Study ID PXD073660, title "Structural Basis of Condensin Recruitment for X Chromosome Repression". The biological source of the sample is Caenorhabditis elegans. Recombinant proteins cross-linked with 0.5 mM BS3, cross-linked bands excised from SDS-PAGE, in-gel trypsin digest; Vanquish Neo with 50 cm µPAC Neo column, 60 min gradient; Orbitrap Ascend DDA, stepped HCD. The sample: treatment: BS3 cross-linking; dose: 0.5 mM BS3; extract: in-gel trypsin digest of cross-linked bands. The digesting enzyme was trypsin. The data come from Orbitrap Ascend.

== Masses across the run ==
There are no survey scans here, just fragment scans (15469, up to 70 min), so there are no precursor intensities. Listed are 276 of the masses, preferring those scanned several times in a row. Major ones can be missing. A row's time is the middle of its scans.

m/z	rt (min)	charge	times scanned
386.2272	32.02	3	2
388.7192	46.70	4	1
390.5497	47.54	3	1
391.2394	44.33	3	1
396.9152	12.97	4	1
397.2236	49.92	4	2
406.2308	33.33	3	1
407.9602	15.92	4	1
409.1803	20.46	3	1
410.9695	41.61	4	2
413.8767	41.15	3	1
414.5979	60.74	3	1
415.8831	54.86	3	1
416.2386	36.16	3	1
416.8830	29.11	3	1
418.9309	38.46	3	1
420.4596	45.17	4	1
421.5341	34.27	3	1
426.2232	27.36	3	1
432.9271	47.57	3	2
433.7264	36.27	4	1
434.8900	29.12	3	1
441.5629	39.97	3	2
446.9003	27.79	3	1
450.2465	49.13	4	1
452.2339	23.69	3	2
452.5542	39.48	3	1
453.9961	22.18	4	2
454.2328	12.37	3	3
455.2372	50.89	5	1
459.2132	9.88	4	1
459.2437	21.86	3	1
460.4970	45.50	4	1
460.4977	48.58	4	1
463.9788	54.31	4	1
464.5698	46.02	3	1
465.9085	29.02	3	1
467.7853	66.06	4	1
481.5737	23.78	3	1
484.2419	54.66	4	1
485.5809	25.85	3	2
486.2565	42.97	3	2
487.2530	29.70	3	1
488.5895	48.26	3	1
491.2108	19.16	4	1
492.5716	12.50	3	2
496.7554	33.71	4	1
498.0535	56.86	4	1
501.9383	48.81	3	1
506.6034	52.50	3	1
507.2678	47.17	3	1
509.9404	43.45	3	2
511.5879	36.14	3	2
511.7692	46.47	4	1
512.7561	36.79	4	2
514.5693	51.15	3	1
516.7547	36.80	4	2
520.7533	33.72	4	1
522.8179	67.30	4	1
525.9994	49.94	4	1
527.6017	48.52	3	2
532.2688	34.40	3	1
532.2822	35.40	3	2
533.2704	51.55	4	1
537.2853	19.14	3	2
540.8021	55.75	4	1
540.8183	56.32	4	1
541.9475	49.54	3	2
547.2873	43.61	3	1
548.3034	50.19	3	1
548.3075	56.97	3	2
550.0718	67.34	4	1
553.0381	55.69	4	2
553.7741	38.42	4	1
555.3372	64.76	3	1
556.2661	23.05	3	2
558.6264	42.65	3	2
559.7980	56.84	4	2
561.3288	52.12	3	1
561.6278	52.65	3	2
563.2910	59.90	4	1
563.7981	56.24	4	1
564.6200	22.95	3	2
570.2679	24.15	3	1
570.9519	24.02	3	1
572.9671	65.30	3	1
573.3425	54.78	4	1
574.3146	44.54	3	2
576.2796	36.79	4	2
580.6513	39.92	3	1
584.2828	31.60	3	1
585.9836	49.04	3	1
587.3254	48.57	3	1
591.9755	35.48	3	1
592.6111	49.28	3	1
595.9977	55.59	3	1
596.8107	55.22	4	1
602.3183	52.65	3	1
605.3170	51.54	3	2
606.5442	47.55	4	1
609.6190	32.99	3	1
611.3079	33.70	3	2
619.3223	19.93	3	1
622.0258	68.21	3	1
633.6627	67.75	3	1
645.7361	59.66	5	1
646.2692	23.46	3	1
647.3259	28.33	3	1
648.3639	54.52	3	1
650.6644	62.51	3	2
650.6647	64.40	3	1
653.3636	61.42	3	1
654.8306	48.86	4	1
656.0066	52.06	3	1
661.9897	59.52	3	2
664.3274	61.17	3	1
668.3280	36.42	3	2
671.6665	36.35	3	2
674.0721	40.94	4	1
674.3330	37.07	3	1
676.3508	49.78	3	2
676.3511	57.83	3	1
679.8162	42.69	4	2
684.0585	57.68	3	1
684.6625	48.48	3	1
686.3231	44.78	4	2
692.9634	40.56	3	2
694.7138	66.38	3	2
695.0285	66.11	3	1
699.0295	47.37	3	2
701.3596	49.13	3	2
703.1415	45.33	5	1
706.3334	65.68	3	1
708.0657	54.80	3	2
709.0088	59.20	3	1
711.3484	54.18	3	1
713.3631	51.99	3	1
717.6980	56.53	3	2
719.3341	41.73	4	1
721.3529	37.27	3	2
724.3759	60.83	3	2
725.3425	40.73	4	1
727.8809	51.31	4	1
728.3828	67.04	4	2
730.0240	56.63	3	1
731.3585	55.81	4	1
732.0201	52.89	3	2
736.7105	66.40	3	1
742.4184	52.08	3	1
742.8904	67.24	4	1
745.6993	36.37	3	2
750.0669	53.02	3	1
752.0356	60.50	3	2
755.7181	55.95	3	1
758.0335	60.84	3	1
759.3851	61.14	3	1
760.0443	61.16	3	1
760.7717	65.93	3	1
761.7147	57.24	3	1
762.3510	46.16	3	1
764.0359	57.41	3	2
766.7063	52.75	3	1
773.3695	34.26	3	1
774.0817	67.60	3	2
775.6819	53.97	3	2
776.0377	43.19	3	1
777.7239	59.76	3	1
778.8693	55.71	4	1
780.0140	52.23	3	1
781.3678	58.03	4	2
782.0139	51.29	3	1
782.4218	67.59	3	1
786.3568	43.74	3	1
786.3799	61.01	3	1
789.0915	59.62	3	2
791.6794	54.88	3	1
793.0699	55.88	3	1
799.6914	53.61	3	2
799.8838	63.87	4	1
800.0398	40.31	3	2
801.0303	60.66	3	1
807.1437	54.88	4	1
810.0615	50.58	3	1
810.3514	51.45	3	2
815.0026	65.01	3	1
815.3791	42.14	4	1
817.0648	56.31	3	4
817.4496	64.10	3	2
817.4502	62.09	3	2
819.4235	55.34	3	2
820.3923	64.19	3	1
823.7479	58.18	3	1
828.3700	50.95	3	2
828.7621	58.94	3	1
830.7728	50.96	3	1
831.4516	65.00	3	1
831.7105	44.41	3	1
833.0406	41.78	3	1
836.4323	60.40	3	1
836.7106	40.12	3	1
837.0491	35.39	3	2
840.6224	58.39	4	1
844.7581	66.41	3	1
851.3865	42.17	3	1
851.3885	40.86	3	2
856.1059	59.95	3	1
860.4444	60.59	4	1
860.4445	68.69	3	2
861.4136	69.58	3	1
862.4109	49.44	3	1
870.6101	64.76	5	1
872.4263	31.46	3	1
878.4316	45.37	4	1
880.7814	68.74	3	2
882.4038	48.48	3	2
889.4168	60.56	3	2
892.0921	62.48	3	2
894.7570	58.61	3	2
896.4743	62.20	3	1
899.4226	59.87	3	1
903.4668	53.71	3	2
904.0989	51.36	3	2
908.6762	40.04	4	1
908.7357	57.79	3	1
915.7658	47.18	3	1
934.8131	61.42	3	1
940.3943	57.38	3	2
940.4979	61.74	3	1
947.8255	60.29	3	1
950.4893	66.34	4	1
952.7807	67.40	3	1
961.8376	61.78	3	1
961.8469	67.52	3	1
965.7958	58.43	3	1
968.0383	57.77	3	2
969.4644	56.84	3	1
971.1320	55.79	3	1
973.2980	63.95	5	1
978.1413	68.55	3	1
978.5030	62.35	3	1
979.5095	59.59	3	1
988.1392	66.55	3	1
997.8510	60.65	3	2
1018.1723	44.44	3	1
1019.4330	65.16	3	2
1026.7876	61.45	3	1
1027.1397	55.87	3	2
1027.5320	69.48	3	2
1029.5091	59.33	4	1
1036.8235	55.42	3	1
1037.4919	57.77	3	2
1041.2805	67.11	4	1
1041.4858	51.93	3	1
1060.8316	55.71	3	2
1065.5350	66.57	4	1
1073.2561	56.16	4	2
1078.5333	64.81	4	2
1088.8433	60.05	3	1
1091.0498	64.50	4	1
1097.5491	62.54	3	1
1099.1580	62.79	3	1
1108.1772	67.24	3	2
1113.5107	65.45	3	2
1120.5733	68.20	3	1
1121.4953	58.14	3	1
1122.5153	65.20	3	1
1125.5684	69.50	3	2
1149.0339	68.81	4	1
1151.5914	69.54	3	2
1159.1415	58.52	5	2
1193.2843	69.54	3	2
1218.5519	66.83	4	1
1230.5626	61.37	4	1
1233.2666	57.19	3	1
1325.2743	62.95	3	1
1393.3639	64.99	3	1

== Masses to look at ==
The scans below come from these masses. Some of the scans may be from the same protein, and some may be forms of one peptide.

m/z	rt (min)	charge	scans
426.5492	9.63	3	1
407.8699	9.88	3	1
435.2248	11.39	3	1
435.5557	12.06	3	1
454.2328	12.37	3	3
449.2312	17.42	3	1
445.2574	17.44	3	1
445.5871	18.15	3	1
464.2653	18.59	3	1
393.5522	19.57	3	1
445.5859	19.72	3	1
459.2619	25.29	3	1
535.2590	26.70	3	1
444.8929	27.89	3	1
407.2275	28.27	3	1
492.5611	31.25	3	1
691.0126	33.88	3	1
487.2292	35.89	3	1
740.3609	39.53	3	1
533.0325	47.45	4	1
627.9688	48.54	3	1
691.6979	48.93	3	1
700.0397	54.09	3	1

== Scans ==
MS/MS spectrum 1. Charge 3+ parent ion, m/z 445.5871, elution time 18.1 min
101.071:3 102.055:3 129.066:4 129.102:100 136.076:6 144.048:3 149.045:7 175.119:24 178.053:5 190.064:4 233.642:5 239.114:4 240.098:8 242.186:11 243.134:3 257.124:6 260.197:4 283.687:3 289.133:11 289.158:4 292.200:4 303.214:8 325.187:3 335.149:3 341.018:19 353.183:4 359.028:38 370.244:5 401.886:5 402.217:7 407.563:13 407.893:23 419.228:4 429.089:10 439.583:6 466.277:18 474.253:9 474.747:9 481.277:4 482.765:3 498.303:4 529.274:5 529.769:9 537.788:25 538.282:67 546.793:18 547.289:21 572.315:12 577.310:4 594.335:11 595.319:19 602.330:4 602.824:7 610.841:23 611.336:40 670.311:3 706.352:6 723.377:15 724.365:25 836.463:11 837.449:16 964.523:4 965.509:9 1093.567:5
ID: IKQQIEQ(+0.98)YKR
Conf.: 0.95
Source protein: Chromosome condensation protein dpy-27 (dpy-27, P48996)
Fragment assignments: immonium Q 101.07, immonium E 102.06, immonium Y 136.08, y1 175.12, y3 2+ 233.64, b2 242.19, int(IE) 243.13, int(QQ) 257.12, y2 303.21, b3 370.24, y9 3+ 407.89, y6 2+ 419.23, prec-H2O 3+ 439.58, y3 466.28, y7-H2O 2+ 474.25, y7-NH3 2+ 474.75, b4-NH3 481.28, b4 498.30, y8-H2O 2+ 538.28, y8 2+ 547.29, b9-NH3 2+ 572.32, y4-H2O 577.31, y4 595.32, y9-H2O 2+ 602.33, y9-NH3 2+ 602.82, y9 2+ 611.34, y5-H2O 706.35, y5 724.37, y6 837.45, y7 965.51, y8 1093.57

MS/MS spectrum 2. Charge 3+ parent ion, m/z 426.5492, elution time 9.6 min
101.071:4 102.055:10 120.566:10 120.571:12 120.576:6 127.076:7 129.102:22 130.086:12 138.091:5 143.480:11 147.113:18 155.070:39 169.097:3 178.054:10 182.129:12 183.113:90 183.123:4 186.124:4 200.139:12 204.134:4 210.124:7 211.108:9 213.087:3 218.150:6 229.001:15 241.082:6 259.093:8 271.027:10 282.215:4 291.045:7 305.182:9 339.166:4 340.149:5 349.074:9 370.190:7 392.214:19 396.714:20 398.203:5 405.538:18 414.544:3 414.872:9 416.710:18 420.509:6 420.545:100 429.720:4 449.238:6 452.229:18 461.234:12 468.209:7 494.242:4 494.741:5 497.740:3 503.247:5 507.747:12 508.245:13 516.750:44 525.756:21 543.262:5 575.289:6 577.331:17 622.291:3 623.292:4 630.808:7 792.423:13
ID: QVEESQK(+57.02)SSAK
Conf.: 0.75
Source protein: Chromosome condensation protein dpy-27 (dpy-27, P48996), if the peptide is right
Fragment assignments: a1 101.07, immonium E 102.06, y1-H2O 129.10, y1-NH3 130.09, y1 147.11, a2 200.14, b2-H2O 210.12, b2-NH3 211.11, y2 218.15, int(EE-H2O) 241.08, int(EE) 259.09, y3 305.18, b3-H2O 339.17, b3-NH3 340.15, y4 392.21, y7 2+ 396.71, prec-H2O 3+ 420.55, y8-H2O 2+ 452.23, y8 2+ 461.23, b4-H2O 468.21, y9-H2O 2+ 516.75, y9 2+ 525.76, y10 2+ 575.29, y5 577.33, y7 792.42

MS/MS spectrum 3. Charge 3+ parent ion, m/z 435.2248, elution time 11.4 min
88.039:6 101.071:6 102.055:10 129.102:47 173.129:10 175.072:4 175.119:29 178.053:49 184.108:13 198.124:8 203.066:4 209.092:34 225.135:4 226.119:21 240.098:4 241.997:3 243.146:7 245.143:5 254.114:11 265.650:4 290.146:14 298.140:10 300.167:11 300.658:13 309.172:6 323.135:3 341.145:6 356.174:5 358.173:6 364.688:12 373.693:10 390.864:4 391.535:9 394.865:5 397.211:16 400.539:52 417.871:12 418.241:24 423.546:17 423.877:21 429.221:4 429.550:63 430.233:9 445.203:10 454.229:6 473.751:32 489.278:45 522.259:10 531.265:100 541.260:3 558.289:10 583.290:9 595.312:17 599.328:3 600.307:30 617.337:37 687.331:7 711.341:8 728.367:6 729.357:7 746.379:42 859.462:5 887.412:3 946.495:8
ID: NKDSIEQAKDR
Conf.: 0.99
Source protein: Chromosome condensation protein dpy-27 (dpy-27, P48996)
Fragment assignments: immonium D 88.04, immonium Q 101.07, immonium E 102.06, int(DS-CO) 175.07, y1 175.12, int(DS) 203.07, b2-H2O 225.14, b2-NH3 226.12, b2 243.15, y4 2+ 245.14, y2 290.15, y5-H2O 2+ 300.17, y5-NH3 2+ 300.66, y5 2+ 309.17, b3-NH3 341.15, b3 358.17, y6-H2O 2+ 364.69, y6 2+ 373.69, y10 3+ 397.21, y3 418.24, prec-H2O 3+ 429.22, prec-NH3 3+ 429.55, y7 2+ 430.23, b4 445.20, y8 2+ 473.75, y4 489.28, y9-H2O 2+ 522.26, y9 2+ 531.27, b5-NH3 541.26, b5 558.29, y10 2+ 595.31, y5-H2O 599.33, y5-NH3 600.31, y5 617.34, b6 687.33, y6-H2O 728.37, y6-NH3 729.36, y6 746.38, y7 859.46, y8 946.50

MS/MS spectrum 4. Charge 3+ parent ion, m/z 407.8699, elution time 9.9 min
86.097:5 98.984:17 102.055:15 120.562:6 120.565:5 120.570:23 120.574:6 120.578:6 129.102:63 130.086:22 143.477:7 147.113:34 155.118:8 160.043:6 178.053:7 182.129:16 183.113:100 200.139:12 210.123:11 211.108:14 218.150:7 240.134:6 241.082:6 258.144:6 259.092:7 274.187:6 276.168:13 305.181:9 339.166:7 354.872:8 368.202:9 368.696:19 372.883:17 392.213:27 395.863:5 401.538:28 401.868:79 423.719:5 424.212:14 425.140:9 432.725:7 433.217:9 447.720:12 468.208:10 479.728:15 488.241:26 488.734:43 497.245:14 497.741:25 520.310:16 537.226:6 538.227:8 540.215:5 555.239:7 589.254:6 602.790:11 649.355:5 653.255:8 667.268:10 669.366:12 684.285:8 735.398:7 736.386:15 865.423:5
ID: QVEESQ(+0.98)KSSAK
Conf.: 0.99
Source protein: Chromosome condensation protein dpy-27 (dpy-27, P48996)
Fragment assignments: immonium E 102.06, y1-H2O 129.10, y1-NH3 130.09, y1 147.11, a2 200.14, b2-H2O 210.12, b2-NH3 211.11, y2 218.15, int(EE-H2O) 241.08, int(Q(+0.98)K) 258.14, int(EE) 259.09, y3 305.18, b3-H2O 339.17, y7 2+ 368.70, y4 392.21, prec-H2O 3+ 401.87, y8-H2O 2+ 424.21, y8 2+ 433.22, b4-H2O 468.21, y9-H2O 2+ 488.73, y9 2+ 497.74, y5 520.31, b5-H2O 555.24, y6 649.36, b6-H2O 684.29, y7 736.39, y8 865.42

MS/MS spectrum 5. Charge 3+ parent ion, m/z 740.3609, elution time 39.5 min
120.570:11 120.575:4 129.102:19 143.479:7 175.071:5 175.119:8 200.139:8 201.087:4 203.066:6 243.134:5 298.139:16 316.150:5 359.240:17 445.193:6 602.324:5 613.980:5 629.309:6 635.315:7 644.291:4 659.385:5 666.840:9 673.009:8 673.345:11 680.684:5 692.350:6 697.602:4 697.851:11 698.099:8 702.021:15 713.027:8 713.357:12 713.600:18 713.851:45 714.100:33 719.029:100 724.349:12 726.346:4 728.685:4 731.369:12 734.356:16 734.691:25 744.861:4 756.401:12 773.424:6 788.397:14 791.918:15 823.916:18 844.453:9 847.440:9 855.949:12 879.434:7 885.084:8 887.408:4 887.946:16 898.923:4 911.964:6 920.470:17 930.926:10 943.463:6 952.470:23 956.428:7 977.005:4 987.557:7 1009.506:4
ID: DSIEQAKDRM(+15.99)GQLEQDIAR
Conf.: 0.99
Source protein: Chromosome condensation protein dpy-27 (dpy-27, P48996)
Fragment assignments: a2 175.07, y1 175.12, b2 203.07, b3-H2O 298.14, b3 316.15, y3 359.24, b4 445.19, y5 602.32, y16 3+ 635.32, b6 644.29, y11 2+ 666.84, y17 3+ 673.01, y17 3+ isotope 673.35, y12-CH4SO 2+ 692.35, y18 3+ 702.02, y6-H2O 713.36, prec-CH4SO 3+ 719.03, y12 2+ 724.35, y6 731.37, prec-H2O 3+ 734.36, prec-NH3 3+ 734.69, b13 2+ 744.86, y13-CH4SO 2+ 756.40, y13 2+ 788.40, y14-CH4SO 2+ 791.92, y14 2+ 823.92, y7 844.45, y15-CH4SO 2+ 855.95, y15-NH3 2+ 879.43, b8 887.41, y15 2+ 887.95, y16-CH4SO 2+ 920.47, b16 2+ 930.93, y16-H2O 2+ 943.46, y16 2+ 952.47

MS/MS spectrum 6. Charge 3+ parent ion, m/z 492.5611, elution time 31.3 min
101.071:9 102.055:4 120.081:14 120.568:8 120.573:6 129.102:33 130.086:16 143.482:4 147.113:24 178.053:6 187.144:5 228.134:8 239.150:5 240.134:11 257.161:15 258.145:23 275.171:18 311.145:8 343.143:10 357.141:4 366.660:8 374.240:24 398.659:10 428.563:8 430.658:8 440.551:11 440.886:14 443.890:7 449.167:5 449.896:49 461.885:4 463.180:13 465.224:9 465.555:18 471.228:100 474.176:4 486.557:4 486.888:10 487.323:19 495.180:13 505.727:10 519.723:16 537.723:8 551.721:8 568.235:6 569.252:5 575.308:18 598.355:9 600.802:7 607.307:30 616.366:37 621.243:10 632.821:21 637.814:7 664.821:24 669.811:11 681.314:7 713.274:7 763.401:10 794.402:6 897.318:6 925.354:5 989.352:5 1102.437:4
ID: M(+31.99)DRMFM(+15.99)ELVQK
Conf.: 0.50
Runners-up: MDRM(+31.99)FM(+15.99)ELVQK, 0.30
Source protein: Chromosome condensation protein dpy-27 (dpy-27, P48996)
Fragment assignments (first sequence): immonium Q 101.07, immonium E 102.06, immonium F 120.08, y1-H2O 129.10, y1-NH3 130.09, y1 147.11, y2-H2O 257.16, y2-NH3 258.15, y2 275.17, b5 2+ 357.14, y3 374.24, b6 2+ 430.66, prec-CH4SO 3+ 471.23, prec-H2O 3+ 486.56, prec-NH3 3+ 486.89, y4 487.32, b7 2+ 495.18, b8 2+ 551.72, y5-H2O 598.36, y5 616.37, b5 713.27, y6 763.40, b7-CH4SO 925.35, b7 989.35, b8 1102.44

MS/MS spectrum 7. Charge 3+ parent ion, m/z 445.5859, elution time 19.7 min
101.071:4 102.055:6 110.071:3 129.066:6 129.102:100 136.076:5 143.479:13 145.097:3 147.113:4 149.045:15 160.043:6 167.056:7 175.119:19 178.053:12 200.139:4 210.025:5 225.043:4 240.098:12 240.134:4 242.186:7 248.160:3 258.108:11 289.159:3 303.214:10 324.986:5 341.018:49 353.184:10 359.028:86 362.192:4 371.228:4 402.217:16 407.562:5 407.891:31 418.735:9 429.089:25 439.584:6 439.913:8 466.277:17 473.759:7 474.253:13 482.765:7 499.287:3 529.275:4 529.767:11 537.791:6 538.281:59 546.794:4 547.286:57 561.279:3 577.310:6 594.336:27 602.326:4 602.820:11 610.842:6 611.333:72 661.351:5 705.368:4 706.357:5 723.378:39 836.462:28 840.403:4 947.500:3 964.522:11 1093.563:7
The same precursor as scan 1, but 2 min later. A modification may sit on another residue here, which would move the fragments between the two sites. The peaks in common include scan 1's b2, y1, y2, y3, y8, y8 2+, y9 2+ and y9 3+.
ID: IKQ(+0.98)QIEQYKR
Conf.: 0.99
Source protein: Chromosome condensation protein dpy-27 (dpy-27, P48996)
Fragment assignments: immonium Q 101.07, immonium E 102.06, immonium Y 136.08, y1 175.12, b2 242.19, int(Q(+0.98)Q) 258.11, y4-NH3 2+ 289.16, y2 303.21, y5-H2O 2+ 353.18, y5 2+ 362.19, b3 371.23, y9 3+ 407.89, y6 2+ 418.74, prec-H2O 3+ 439.58, prec-NH3 3+ 439.91, y3 466.28, y7-H2O 2+ 473.76, y7-NH3 2+ 474.25, y7 2+ 482.77, b4 499.29, y8-H2O 2+ 538.28, y8 2+ 547.29, y4-NH3 577.31, y4 594.34, y9-H2O 2+ 602.33, y9-NH3 2+ 602.82, y9 2+ 611.33, y5-H2O 705.37, y5-NH3 706.36, y5 723.38, y6 836.46, y7-NH3 947.50, y7 964.52, y8 1093.56

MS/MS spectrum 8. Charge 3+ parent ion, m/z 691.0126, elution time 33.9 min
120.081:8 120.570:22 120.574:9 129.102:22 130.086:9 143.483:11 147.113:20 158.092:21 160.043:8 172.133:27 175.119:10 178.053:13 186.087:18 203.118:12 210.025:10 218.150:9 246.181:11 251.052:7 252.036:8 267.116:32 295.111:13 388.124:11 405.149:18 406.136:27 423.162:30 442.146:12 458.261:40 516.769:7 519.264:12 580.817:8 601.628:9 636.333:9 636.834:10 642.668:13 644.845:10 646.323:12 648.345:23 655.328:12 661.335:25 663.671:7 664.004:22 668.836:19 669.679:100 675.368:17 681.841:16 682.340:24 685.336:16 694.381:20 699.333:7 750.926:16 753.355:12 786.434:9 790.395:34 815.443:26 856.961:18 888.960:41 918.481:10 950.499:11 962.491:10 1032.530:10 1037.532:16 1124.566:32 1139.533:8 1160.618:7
ID: M(+15.99)FM(+15.99)ELVQKNKDSIEQAK
Conf.: 0.99
Source protein: Chromosome condensation protein dpy-27 (dpy-27, P48996)
Fragment assignments: immonium F 120.08, y1-H2O 129.10, y1-NH3 130.09, y1 147.11, y2 218.15, a2 267.12, b2 295.11, b3 442.15, y9 2+ 516.77, y10 2+ 580.82, y11-NH3 2+ 636.33, y11-NH3 2+ isotope 636.83, y11 2+ 644.85, prec-CH4SO 3+ 669.68, y6 675.37, prec-NH3 3+ 685.34, y12 2+ 694.38, y13 2+ 750.93, y7 790.40, y14 2+ 815.44, y15-CH4SO 2+ 856.96, y15 2+ 888.96, y8 918.48, y16 2+ 962.49, y9 1032.53, y10 1160.62

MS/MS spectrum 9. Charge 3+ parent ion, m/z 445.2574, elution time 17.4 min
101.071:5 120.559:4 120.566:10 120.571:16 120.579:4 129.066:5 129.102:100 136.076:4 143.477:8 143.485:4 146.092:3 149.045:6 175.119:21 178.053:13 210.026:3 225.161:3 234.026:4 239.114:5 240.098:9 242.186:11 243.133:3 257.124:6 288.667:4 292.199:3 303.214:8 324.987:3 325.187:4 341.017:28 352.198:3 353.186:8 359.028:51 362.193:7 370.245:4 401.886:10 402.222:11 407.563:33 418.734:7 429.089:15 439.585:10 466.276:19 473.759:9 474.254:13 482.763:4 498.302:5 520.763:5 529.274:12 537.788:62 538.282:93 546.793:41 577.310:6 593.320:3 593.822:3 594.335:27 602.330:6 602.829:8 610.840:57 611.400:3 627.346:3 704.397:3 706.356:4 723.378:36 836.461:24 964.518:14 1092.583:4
Relative to scan 7, this peptide measures about 0.99 Da lighter. Recurring here: that scan's y3, y4, y5, y5 2+, y6, y6 2+, y7 and y7 2+. Moved by the same mass, divided by the ion's charge: scan 7's b3 to 370.25, b4 to 498.30, y8 to 1092.58, y8 2+ to 546.79, y9 2+ to 610.84.
ID: IKQQIEQYKR
Conf.: 0.99
Source protein: Chromosome condensation protein dpy-27 (dpy-27, P48996)
Fragment assignments: immonium Q 101.07, immonium Y 136.08, y1 175.12, b2-NH3 225.16, b2 242.19, int(IE) 243.13, int(QQ) 257.12, y2 303.21, y5-H2O 2+ 353.19, y5 2+ 362.19, b3 370.25, y9 3+ 407.56, y6 2+ 418.73, prec-NH3 3+ 439.59, y3 466.28, y7-H2O 2+ 473.76, y7-NH3 2+ 474.25, y7 2+ 482.76, b4 498.30, y8-H2O 2+ 537.79, y8-NH3 2+ 538.28, y8 2+ 546.79, y4-NH3 577.31, y4 594.34, y9-NH3 2+ 602.33, y9-NH3 2+ isotope 602.83, y9 2+ 610.84, y5-NH3 706.36, y5 723.38, y6 836.46, y7 964.52, y8 1092.58

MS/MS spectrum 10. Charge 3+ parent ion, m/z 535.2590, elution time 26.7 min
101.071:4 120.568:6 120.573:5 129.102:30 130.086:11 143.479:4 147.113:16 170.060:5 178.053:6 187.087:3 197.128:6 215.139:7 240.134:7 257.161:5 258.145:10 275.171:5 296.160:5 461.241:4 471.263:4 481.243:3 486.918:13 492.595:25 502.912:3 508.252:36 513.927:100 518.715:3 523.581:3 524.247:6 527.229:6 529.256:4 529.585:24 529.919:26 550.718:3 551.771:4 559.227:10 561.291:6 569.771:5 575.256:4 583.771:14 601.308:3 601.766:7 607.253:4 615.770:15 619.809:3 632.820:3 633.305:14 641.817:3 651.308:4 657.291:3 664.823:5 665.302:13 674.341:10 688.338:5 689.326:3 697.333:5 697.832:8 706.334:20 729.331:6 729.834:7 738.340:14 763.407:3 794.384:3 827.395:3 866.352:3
ID: KM(+15.99)DRMFM(+31.99)ELVQK
Conf.: 0.40
Runners-up: KMDRM(+31.99)FM(+15.99)ELVQK, 0.30; KM(+15.99)DRM(+31.99)FMELVQK, 0.20
Source protein: Chromosome condensation protein dpy-27 (dpy-27, P48996)
Fragment assignments (first sequence): immonium Q 101.07, y1-H2O 129.10, y1-NH3 130.09, y1 147.11, y2-H2O 257.16, y2-NH3 258.15, y2 275.17, prec-CH4SO 3+ 513.93, y8 2+ 529.26, prec-NH3 3+ 529.59, prec-NH3 3+ isotope 529.92, b8-NH3 2+ 550.72, b8 2+ 559.23, b9-NH3 2+ 607.25, b9 2+ 615.77, y10 2+ 664.82, b10 2+ 665.30, y11-CH4SO 2+ 706.33, b11 2+ 729.33, y11-NH3 2+ 729.83, y11 2+ 738.34

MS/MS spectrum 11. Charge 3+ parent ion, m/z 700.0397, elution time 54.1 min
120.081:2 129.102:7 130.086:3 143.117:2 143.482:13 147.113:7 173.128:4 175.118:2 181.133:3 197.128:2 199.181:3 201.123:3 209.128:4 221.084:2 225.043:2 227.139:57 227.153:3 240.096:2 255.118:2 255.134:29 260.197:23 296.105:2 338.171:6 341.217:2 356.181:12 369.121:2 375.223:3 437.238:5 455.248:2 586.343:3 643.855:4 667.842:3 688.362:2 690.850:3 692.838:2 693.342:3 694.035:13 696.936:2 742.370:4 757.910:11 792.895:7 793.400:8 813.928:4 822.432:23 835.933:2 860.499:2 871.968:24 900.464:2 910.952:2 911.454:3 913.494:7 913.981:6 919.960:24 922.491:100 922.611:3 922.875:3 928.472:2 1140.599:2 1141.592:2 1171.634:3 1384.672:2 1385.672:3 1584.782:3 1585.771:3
ID: (+26.02)-EVTVEDLDEKRAQIADLK
Conf.: 0.85
Source protein: Chromosome condensation protein dpy-27 (dpy-27, P48996)
Fragment assignments: y1-H2O 129.10, y1-NH3 130.09, y1 147.11, int(VT-CO) 173.13, int(VT) 201.12, a2 227.14, b2 255.13, y2 260.20, b3-H2O 338.17, b3 356.18, y3 375.22, b4-H2O 437.24, b4 455.25, y10 2+ 586.34, y11 2+ 643.86, prec-H2O 3+ 694.04, y13 2+ 757.91, y14 2+ 822.43, y15 2+ 871.97, b16-H2O 2+ 910.95, b16-NH3 2+ 911.45, y16-H2O 2+ 913.49, y16-NH3 2+ 913.98, b16 2+ 919.96, y16 2+ 922.49

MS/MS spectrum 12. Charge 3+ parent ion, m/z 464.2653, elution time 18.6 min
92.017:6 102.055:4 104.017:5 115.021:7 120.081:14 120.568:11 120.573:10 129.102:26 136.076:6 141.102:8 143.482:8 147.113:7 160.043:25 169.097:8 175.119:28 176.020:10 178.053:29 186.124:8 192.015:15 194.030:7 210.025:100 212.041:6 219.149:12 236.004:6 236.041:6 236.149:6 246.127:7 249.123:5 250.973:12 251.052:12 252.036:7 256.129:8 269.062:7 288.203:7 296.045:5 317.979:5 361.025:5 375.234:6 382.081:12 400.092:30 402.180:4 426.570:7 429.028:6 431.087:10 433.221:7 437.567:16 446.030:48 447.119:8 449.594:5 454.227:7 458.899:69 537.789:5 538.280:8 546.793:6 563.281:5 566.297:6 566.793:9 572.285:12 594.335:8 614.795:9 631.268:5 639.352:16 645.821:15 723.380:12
ID: IK(+57.02)QQIEQYKR
Conf.: 0.40
Source protein: Chromosome condensation protein dpy-27 (dpy-27, P48996), if the peptide is right
Fragment assignments: immonium E 102.06, immonium Y 136.08, b2-H2O 2+ 141.10, y1 175.12, y9 3+ 426.57, y8-H2O 2+ 537.79, y8-NH3 2+ 538.28, y8 2+ 546.79, y4 594.34, y9 2+ 639.35, y5 723.38

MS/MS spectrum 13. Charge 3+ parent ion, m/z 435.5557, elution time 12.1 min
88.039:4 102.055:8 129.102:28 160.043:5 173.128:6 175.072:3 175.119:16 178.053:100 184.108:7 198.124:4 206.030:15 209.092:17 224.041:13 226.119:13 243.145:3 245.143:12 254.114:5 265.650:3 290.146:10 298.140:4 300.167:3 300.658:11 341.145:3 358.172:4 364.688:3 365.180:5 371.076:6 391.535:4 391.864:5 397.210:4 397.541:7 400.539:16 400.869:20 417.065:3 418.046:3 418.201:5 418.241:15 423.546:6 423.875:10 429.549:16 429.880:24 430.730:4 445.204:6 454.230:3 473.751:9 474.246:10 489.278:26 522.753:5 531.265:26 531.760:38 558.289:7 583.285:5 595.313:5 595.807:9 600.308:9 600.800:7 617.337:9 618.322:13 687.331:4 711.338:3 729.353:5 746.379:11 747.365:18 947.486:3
Relative to scan 3, this peptide measures about 0.99 Da heavier. Recurring here: that scan's b4, b5, b6, y1, y2, y3, y4 and y4 2+. Shifted by that mass, divided by the ion's charge: scan 3's y5 to 618.32, y6 to 747.37, y7 2+ to 430.73, y8 to 947.49, y8 2+ to 474.25.
ID: NKDSIEQ(+0.98)AKDR
Conf.: 0.80
Runners-up: NKDSIEQAKDR as its M+1 isotope, 0.10
Source protein: Chromosome condensation protein dpy-27 (dpy-27, P48996)
Fragment assignments (first sequence): immonium D 88.04, immonium E 102.06, y1 175.12, b2-NH3 226.12, b2 243.15, y4 2+ 245.14, y2 290.15, y5-H2O 2+ 300.66, b3-NH3 341.15, b3 358.17, y6-H2O 2+ 365.18, y10 3+ 397.54, y3 418.24, prec-H2O 3+ 429.55, prec-NH3 3+ 429.88, y7 2+ 430.73, b4 445.20, y8 2+ 474.25, y4 489.28, y9-H2O 2+ 522.75, y9 2+ 531.76, b5 558.29, y10 2+ 595.81, y5-H2O 600.31, y5 618.32, b6 687.33, y6-H2O 729.35, y6 747.37, y8 947.49

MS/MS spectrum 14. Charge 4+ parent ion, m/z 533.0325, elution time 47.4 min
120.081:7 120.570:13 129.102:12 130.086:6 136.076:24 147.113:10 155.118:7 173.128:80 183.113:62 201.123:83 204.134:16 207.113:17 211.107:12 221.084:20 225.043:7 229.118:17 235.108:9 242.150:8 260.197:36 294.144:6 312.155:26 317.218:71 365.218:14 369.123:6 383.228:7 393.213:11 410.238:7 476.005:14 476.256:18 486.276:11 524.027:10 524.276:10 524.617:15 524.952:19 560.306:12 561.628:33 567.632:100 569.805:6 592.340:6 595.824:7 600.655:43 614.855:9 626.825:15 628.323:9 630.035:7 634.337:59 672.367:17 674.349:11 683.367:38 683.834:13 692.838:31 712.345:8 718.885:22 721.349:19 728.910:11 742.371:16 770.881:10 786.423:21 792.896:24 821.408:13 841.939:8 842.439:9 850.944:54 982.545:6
ID: EVTVEDLDEK(+57.02)RAQIADLK
Conf.: 0.45
Runners-up: EVTVEDLDEKRAQIAD(+57.02)LK, 0.15; EVTVEDLDE(+57.02)KRAQIADLK, 0.10
Source protein: Chromosome condensation protein dpy-27 (dpy-27, P48996), if the peptide is right
Fragment assignments (first sequence): y1-H2O 129.10, y1-NH3 130.09, y1 147.11, a2 201.12, b2-H2O 211.11, b2 229.12, int(QI) 242.15, y2 260.20, b3-H2O 312.16, y10 3+ 410.24, y16 4+ 476.01, y16 4+ isotope 476.26, y12 3+ 486.28, y13 3+ 524.62, y13 3+ isotope 524.95, y14 3+ 567.63, y15 3+ 600.66, y10 2+ 614.86, y16 3+ 634.34, y11 2+ 672.37, y12 2+ 728.91, y13 2+ 786.42, y14-H2O 2+ 841.94, b14 2+ 842.44, y14 2+ 850.94

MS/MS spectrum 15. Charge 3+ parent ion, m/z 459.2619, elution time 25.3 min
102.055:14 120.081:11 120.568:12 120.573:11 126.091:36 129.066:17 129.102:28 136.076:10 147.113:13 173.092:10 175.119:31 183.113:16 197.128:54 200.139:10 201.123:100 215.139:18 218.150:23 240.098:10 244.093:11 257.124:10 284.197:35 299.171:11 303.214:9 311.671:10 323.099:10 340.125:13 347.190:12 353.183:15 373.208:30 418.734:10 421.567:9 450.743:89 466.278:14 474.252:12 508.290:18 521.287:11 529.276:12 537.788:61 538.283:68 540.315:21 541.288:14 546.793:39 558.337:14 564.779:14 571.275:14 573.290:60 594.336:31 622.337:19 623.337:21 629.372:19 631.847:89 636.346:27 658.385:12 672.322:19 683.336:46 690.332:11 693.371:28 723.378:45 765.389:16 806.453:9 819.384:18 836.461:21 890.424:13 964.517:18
Against scan 9, the neutral mass is about 42.01 Da heavier. Shared peaks include scan 9's y2, y3, y4, y5, y6, y6 2+, y7 and y8 2+. Moved by the same mass, divided by the ion's charge: scan 9's b2 to 284.20, b4 to 540.32, y9 2+ to 631.85, y9 3+ to 421.57.
ID: IK(+42.01)QQIEQYKR
Conf.: 0.90
Source protein: Chromosome condensation protein dpy-27 (dpy-27, P48996)
Fragment assignments: immonium E 102.06, immonium K(ac)-NH3 126.09, immonium Y 136.08, y1 175.12, b2 284.20, y2 303.21, y6 2+ 418.73, y9 3+ 421.57, y3 466.28, y7-NH3 2+ 474.25, y8-H2O 2+ 537.79, y8-NH3 2+ 538.28, b4 540.32, y8 2+ 546.79, y4 594.34, y9-NH3 2+ 623.34, y9 2+ 631.85, y5 723.38, y6 836.46, y7 964.52

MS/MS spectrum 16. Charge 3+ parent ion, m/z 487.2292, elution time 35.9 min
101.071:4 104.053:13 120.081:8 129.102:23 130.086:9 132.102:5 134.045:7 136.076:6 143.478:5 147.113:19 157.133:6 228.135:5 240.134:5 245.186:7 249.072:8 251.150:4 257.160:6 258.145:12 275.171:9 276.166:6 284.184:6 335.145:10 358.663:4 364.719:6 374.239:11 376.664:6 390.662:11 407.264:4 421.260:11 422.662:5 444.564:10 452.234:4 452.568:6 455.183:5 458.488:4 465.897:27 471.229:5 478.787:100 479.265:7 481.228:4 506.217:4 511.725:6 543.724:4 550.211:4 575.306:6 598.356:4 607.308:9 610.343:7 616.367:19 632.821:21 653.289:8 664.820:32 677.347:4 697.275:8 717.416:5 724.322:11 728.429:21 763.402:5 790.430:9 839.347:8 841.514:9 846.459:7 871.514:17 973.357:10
ID: MDRM(+15.99)FM(+15.99)ELVQK
Conf.: 0.98
Source protein: Chromosome condensation protein dpy-27 (dpy-27, P48996)
Fragment assignments: immonium Q 101.07, immonium M 104.05, immonium F 120.08, y1-H2O 129.10, y1-NH3 130.09, y1 147.11, y2-H2O 257.16, y2-NH3 258.15, y2 275.17, y3 374.24, b6 2+ 422.66, prec-CH4SO 3+ 465.90, prec-H2O 3+ 481.23, b8 2+ 543.72, b4 550.21, y9-CH4SO 2+ 575.31, y5-H2O 598.36, y9 2+ 607.31, y5 616.37, y10-CH4SO 2+ 632.82, y10 2+ 664.82, b5 697.28, y6 763.40, b7 973.36

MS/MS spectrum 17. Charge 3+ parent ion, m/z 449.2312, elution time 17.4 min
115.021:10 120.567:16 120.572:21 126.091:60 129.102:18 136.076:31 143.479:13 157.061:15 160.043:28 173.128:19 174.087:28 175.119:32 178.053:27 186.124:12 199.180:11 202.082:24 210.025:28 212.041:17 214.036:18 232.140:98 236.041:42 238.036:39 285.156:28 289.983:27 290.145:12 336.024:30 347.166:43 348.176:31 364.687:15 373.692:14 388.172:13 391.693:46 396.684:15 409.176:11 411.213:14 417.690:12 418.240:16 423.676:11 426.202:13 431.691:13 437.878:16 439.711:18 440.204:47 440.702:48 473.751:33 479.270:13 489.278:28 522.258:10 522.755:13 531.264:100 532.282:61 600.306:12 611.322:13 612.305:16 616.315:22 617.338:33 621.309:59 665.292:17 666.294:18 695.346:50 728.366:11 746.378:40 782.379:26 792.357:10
Compared with scan 3, the neutral mass is about 42.02 Da heavier. Recurring here: that scan's y2, y3, y4, y5, y6, y6 2+, y8 2+ and y9 2+. Shifted by that mass, divided by the ion's charge: that scan's y10 2+ to 616.32, y10 3+ to 411.21.
ID: NK(+42.01)DSIEQAKDR
Conf.: 0.90
Source protein: Chromosome condensation protein dpy-27 (dpy-27, P48996)
Fragment assignments: immonium K(ac)-NH3 126.09, y1 175.12, b2 285.16, y2 290.15, y6-H2O 2+ 364.69, y6 2+ 373.69, y10 3+ 411.21, y3 418.24, y8 2+ 473.75, y4 489.28, y9-H2O 2+ 522.26, y9-NH3 2+ 522.76, y9 2+ 531.26, y10 2+ 616.32, y5 617.34, y6-H2O 728.37, y6 746.38

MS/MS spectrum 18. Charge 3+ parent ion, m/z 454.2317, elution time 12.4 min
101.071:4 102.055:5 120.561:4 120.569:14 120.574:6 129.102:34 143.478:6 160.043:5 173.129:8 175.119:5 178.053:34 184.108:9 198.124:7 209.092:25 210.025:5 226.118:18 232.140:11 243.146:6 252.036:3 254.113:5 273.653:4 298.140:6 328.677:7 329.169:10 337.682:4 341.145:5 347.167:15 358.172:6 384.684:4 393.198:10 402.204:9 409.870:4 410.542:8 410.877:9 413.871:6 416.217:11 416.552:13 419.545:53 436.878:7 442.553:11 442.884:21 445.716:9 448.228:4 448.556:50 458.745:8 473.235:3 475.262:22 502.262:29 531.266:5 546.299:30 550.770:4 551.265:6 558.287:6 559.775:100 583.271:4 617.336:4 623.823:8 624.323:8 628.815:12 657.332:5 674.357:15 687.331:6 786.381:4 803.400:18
Relative to scan 3, this peptide measures about 57.02 Da heavier. Recurring here: that scan's b2, b3, b5, b6 and y1. Shifted by that mass, divided by the ion's charge: scan 3's y2 to 347.17, y3 to 475.26, y4 to 546.30, y4 2+ to 273.65, y5 to 674.36.
ID: NKDSIEQAKD(+57.02)R
Conf.: 0.65
Runners-up: NKDSIEQAK(+57.02)DR, 0.05
Source protein: Chromosome condensation protein dpy-27 (dpy-27, P48996), if the peptide is right
Fragment assignments (first sequence): immonium Q 101.07, immonium E 102.06, y1 175.12, b2-NH3 226.12, b2 243.15, y4 2+ 273.65, y5-H2O 2+ 328.68, y5-NH3 2+ 329.17, y5 2+ 337.68, b3-NH3 341.15, y2 347.17, b3 358.17, y6-H2O 2+ 393.20, y6 2+ 402.20, y10 3+ 416.22, y10 3+ isotope 416.55, prec-H2O 3+ 448.23, prec-NH3 3+ 448.56, y7 2+ 458.75, y3 475.26, y8 2+ 502.26, y4 546.30, y9-H2O 2+ 550.77, y9-NH3 2+ 551.27, b5 558.29, y9 2+ 559.78, y10 2+ 623.82, y10 2+ isotope 624.32, y5-NH3 657.33, y5 674.36, b6 687.33, y6-NH3 786.38, y6 803.40

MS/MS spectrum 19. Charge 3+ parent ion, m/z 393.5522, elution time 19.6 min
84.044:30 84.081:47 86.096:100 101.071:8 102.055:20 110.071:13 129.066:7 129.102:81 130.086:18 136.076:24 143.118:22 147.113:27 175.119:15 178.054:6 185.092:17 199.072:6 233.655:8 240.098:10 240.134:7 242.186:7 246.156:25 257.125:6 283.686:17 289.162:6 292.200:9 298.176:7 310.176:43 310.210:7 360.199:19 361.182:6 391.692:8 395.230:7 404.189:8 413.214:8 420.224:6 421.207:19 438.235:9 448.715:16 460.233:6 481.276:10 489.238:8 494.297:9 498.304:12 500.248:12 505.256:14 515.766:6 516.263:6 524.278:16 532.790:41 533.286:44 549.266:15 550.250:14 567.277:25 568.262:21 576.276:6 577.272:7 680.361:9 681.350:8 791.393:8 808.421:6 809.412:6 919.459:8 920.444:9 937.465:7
ID: IKQ(+0.98)QIEQYK
Conf.: 0.35
Runners-up: IKQQ(+0.98)IEQYK, 0.35
Source protein: Chromosome condensation protein dpy-27 (dpy-27, P48996), if the peptide is right
Fragment assignments (first sequence): immonium E-H2O 84.04, immonium K-NH3 84.08, immonium L/I 86.10, immonium Q 101.07, immonium E 102.06, y1-H2O 129.10, y1-NH3 130.09, immonium Y 136.08, y1 147.11, b2 242.19, b5-NH3 2+ 298.18, y2 310.18, y3-H2O 420.22, y3-NH3 421.21, y3 438.24, y7-H2O 2+ 460.23, b4-H2O 481.28, y8-H2O 2+ 524.28, y8 2+ 533.29, y4-H2O 549.27, y4-NH3 550.25, y4 567.28, y5 680.36, y6-NH3 791.39, y6 808.42, y7-H2O 919.46, y7-NH3 920.44, y7 937.47

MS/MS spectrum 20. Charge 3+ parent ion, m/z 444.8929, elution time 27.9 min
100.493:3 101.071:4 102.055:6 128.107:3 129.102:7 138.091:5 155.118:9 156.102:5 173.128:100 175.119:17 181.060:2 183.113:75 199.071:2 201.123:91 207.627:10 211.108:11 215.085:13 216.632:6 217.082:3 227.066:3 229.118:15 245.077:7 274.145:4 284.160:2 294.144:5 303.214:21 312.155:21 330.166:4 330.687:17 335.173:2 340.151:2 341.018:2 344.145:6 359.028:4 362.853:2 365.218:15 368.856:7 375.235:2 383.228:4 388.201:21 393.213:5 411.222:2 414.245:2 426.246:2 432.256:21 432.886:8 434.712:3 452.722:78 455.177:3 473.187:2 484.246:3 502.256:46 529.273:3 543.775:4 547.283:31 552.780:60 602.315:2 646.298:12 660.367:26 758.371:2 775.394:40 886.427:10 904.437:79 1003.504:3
ID: EVTVEDLDEKR
Conf.: 0.99
Source protein: Chromosome condensation protein dpy-27 (dpy-27, P48996)
Fragment assignments: a1 102.06, y1 175.12, a2 201.12, y3-H2O 2+ 207.63, b2-H2O 211.11, y3 2+ 216.63, int(ED-CO) 217.08, int(ED-H2O) 227.07, b2 229.12, int(ED) 245.08, y4 2+ 274.15, y2 303.21, b3-H2O 312.16, b3 330.17, y5 2+ 330.69, y8 3+ 335.17, int(VED) 344.15, y9 3+ 368.86, y6 2+ 388.20, b4-H2O 411.22, y3-H2O 414.25, y3 432.26, y7 2+ 452.72, int(EDLD) 473.19, y8 2+ 502.26, y4-H2O 529.27, y9-H2O 2+ 543.78, y4 547.28, y9 2+ 552.78, y10 2+ 602.32, y5 660.37, y6-NH3 758.37, y6 775.39, y7-H2O 886.43, y7 904.44, y8 1003.50

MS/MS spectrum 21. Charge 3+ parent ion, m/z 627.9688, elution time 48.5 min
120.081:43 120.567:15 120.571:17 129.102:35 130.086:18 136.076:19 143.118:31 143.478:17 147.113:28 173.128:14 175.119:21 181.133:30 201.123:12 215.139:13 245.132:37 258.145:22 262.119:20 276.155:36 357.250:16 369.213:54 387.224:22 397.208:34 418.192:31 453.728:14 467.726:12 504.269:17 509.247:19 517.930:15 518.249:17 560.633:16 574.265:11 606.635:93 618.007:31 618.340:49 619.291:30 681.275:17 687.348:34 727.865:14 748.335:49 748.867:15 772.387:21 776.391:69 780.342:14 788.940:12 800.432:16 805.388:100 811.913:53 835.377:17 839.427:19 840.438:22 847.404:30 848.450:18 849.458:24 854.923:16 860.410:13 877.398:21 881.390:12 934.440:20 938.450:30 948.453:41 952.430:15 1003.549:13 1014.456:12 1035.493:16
ID: (+26.02)-M(+15.99)VNYREVTVEDLDEK
Conf.: 0.90
Source protein: Chromosome condensation protein dpy-27 (dpy-27, P48996)
Fragment assignments: y1-H2O 129.10, y1-NH3 130.09, immonium Y 136.08, y1 147.11, a2 245.13, y2-H2O 258.15, y2 276.16, b6 2+ 418.19, b7 2+ 467.73, y4 504.27, b8-H2O 2+ 509.25, b8 2+ 518.25, prec-CH4SO 3+ 606.64, y5 619.29, y6 748.34, y13 2+ 805.39, b6 835.38, y7 847.40, y14 2+ 854.92, b7 934.44, y8 948.45, b8 1035.49

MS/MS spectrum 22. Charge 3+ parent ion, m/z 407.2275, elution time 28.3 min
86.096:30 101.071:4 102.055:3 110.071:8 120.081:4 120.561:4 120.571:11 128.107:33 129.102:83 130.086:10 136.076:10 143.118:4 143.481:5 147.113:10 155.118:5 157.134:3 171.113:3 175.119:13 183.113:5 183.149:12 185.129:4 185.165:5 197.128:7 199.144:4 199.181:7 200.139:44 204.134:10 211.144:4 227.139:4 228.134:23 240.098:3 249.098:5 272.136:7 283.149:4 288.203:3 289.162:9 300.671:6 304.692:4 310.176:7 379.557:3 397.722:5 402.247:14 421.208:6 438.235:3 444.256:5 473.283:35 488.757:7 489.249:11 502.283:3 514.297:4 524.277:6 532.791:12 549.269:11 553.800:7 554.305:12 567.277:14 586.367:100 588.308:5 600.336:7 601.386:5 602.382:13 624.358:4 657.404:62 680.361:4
ID: (+42.01)-IKQQIEQYK
Conf.: 0.35
Runners-up: IK(+42.01)QQIEQYK, 0.05
Source protein: Chromosome condensation protein dpy-27 (dpy-27, P48996), if the peptide is right
Fragment assignments (first sequence): immonium L/I 86.10, immonium Q 101.07, immonium E 102.06, a1 128.11, y1-H2O 129.10, y1-NH3 130.09, immonium Y 136.08, y1 147.11, y2 310.18, y3-NH3 421.21, y3 438.24, y8-NH3 2+ 524.28, y8 2+ 532.79, y4-H2O 549.27, y4 567.28, y5 680.36

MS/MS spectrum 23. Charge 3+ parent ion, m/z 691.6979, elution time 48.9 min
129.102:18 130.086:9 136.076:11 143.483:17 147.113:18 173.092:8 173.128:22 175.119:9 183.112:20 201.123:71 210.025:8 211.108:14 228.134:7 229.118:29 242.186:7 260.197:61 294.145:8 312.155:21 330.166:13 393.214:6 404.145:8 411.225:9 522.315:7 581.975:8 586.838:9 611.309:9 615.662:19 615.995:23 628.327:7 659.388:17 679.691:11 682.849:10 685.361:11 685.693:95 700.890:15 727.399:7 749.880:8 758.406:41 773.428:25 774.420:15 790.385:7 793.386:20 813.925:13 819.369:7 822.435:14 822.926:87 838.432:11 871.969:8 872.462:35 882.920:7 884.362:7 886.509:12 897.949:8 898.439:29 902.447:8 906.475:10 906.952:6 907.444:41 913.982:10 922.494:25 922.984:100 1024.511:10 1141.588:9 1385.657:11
Against scan 11, this peptide measures about 25.03 Da lighter. Shared peaks include that scan's y1 and y2. Moved by the same mass, divided by the ion's charge: that scan's b16 2+ to 907.44.
ID: EVTVEDLDEKRAQ(+0.98)IADLK
Conf.: 0.75
Source protein: Chromosome condensation protein dpy-27 (dpy-27, P48996), if the peptide is right
Fragment assignments: y1-H2O 129.10, y1-NH3 130.09, y1 147.11, a2 201.12, b2-H2O 211.11, b2 229.12, y2-H2O 242.19, y2 260.20, b3-H2O 312.16, b3 330.17, b4-H2O 411.23, y9 2+ 522.32, y15 3+ 581.98, y10 2+ 586.84, y16 3+ 615.66, y16 3+ isotope 616.00, prec-H2O 3+ 685.69, y12 2+ 700.89, y13 2+ 758.41, y14-H2O 2+ 813.93, y14 2+ 822.93, y15 2+ 872.46, b16-H2O 2+ 898.44, b16 2+ 907.44, y16-H2O 2+ 913.98, y16 2+ 922.98

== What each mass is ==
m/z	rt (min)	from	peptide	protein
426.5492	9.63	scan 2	QVEESQK(+57.02)SSAK (uncertain)	dpy-27, if the peptide is right
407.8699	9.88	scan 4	QVEESQ(+0.98)KSSAK	dpy-27
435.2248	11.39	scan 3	NKDSIEQAKDR	dpy-27
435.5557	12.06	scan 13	NKDSIEQ(+0.98)AKDR (uncertain)	dpy-27
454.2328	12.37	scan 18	NKDSIEQAKD(+57.02)R (uncertain)	dpy-27, if the peptide is right
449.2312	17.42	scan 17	NK(+42.01)DSIEQAKDR	dpy-27
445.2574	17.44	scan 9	IKQQIEQYKR	dpy-27
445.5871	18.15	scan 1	IKQQIEQ(+0.98)YKR	dpy-27
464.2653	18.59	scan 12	IK(+57.02)QQIEQYKR (only a guess)	dpy-27, if the peptide is right
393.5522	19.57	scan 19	IKQ(+0.98)QIEQYK (only a guess)	dpy-27, if the peptide is right
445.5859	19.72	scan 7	IKQ(+0.98)QIEQYKR	dpy-27
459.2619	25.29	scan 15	IK(+42.01)QQIEQYKR	dpy-27
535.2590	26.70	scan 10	KM(+15.99)DRMFM(+31.99)ELVQK (site uncertain)	dpy-27
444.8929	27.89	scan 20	EVTVEDLDEKR	dpy-27
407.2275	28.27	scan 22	(+42.01)-IKQQIEQYK (only a guess)	dpy-27, if the peptide is right
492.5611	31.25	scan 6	M(+31.99)DRMFM(+15.99)ELVQK (site uncertain)	dpy-27
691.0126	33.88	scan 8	M(+15.99)FM(+15.99)ELVQKNKDSIEQAK	dpy-27
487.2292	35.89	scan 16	MDRM(+15.99)FM(+15.99)ELVQK	dpy-27
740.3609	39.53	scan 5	DSIEQAKDRM(+15.99)GQLEQDIAR	dpy-27
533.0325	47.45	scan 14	EVTVEDLDEK(+57.02)RAQIADLK (only a guess)	dpy-27, if the peptide is right
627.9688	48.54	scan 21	(+26.02)-M(+15.99)VNYREVTVEDLDEK	dpy-27
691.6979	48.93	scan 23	EVTVEDLDEKRAQ(+0.98)IADLK (uncertain)	dpy-27, if the peptide is right
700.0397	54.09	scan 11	(+26.02)-EVTVEDLDEKRAQIADLK	dpy-27

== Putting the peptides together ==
- Scans 1, 3, 4, 5, 6, 7, 8, 9, 10, 11, 13, 15, 16, 17, 20 and 21: 10 peptides of Chromosome condensation protein dpy-27 (dpy-27, P48996). These scans cover residues 857-879 and 881-934 of its 1469 residues. Scans 2, 12, 14, 18, 19, 22 and 23 may belong here too.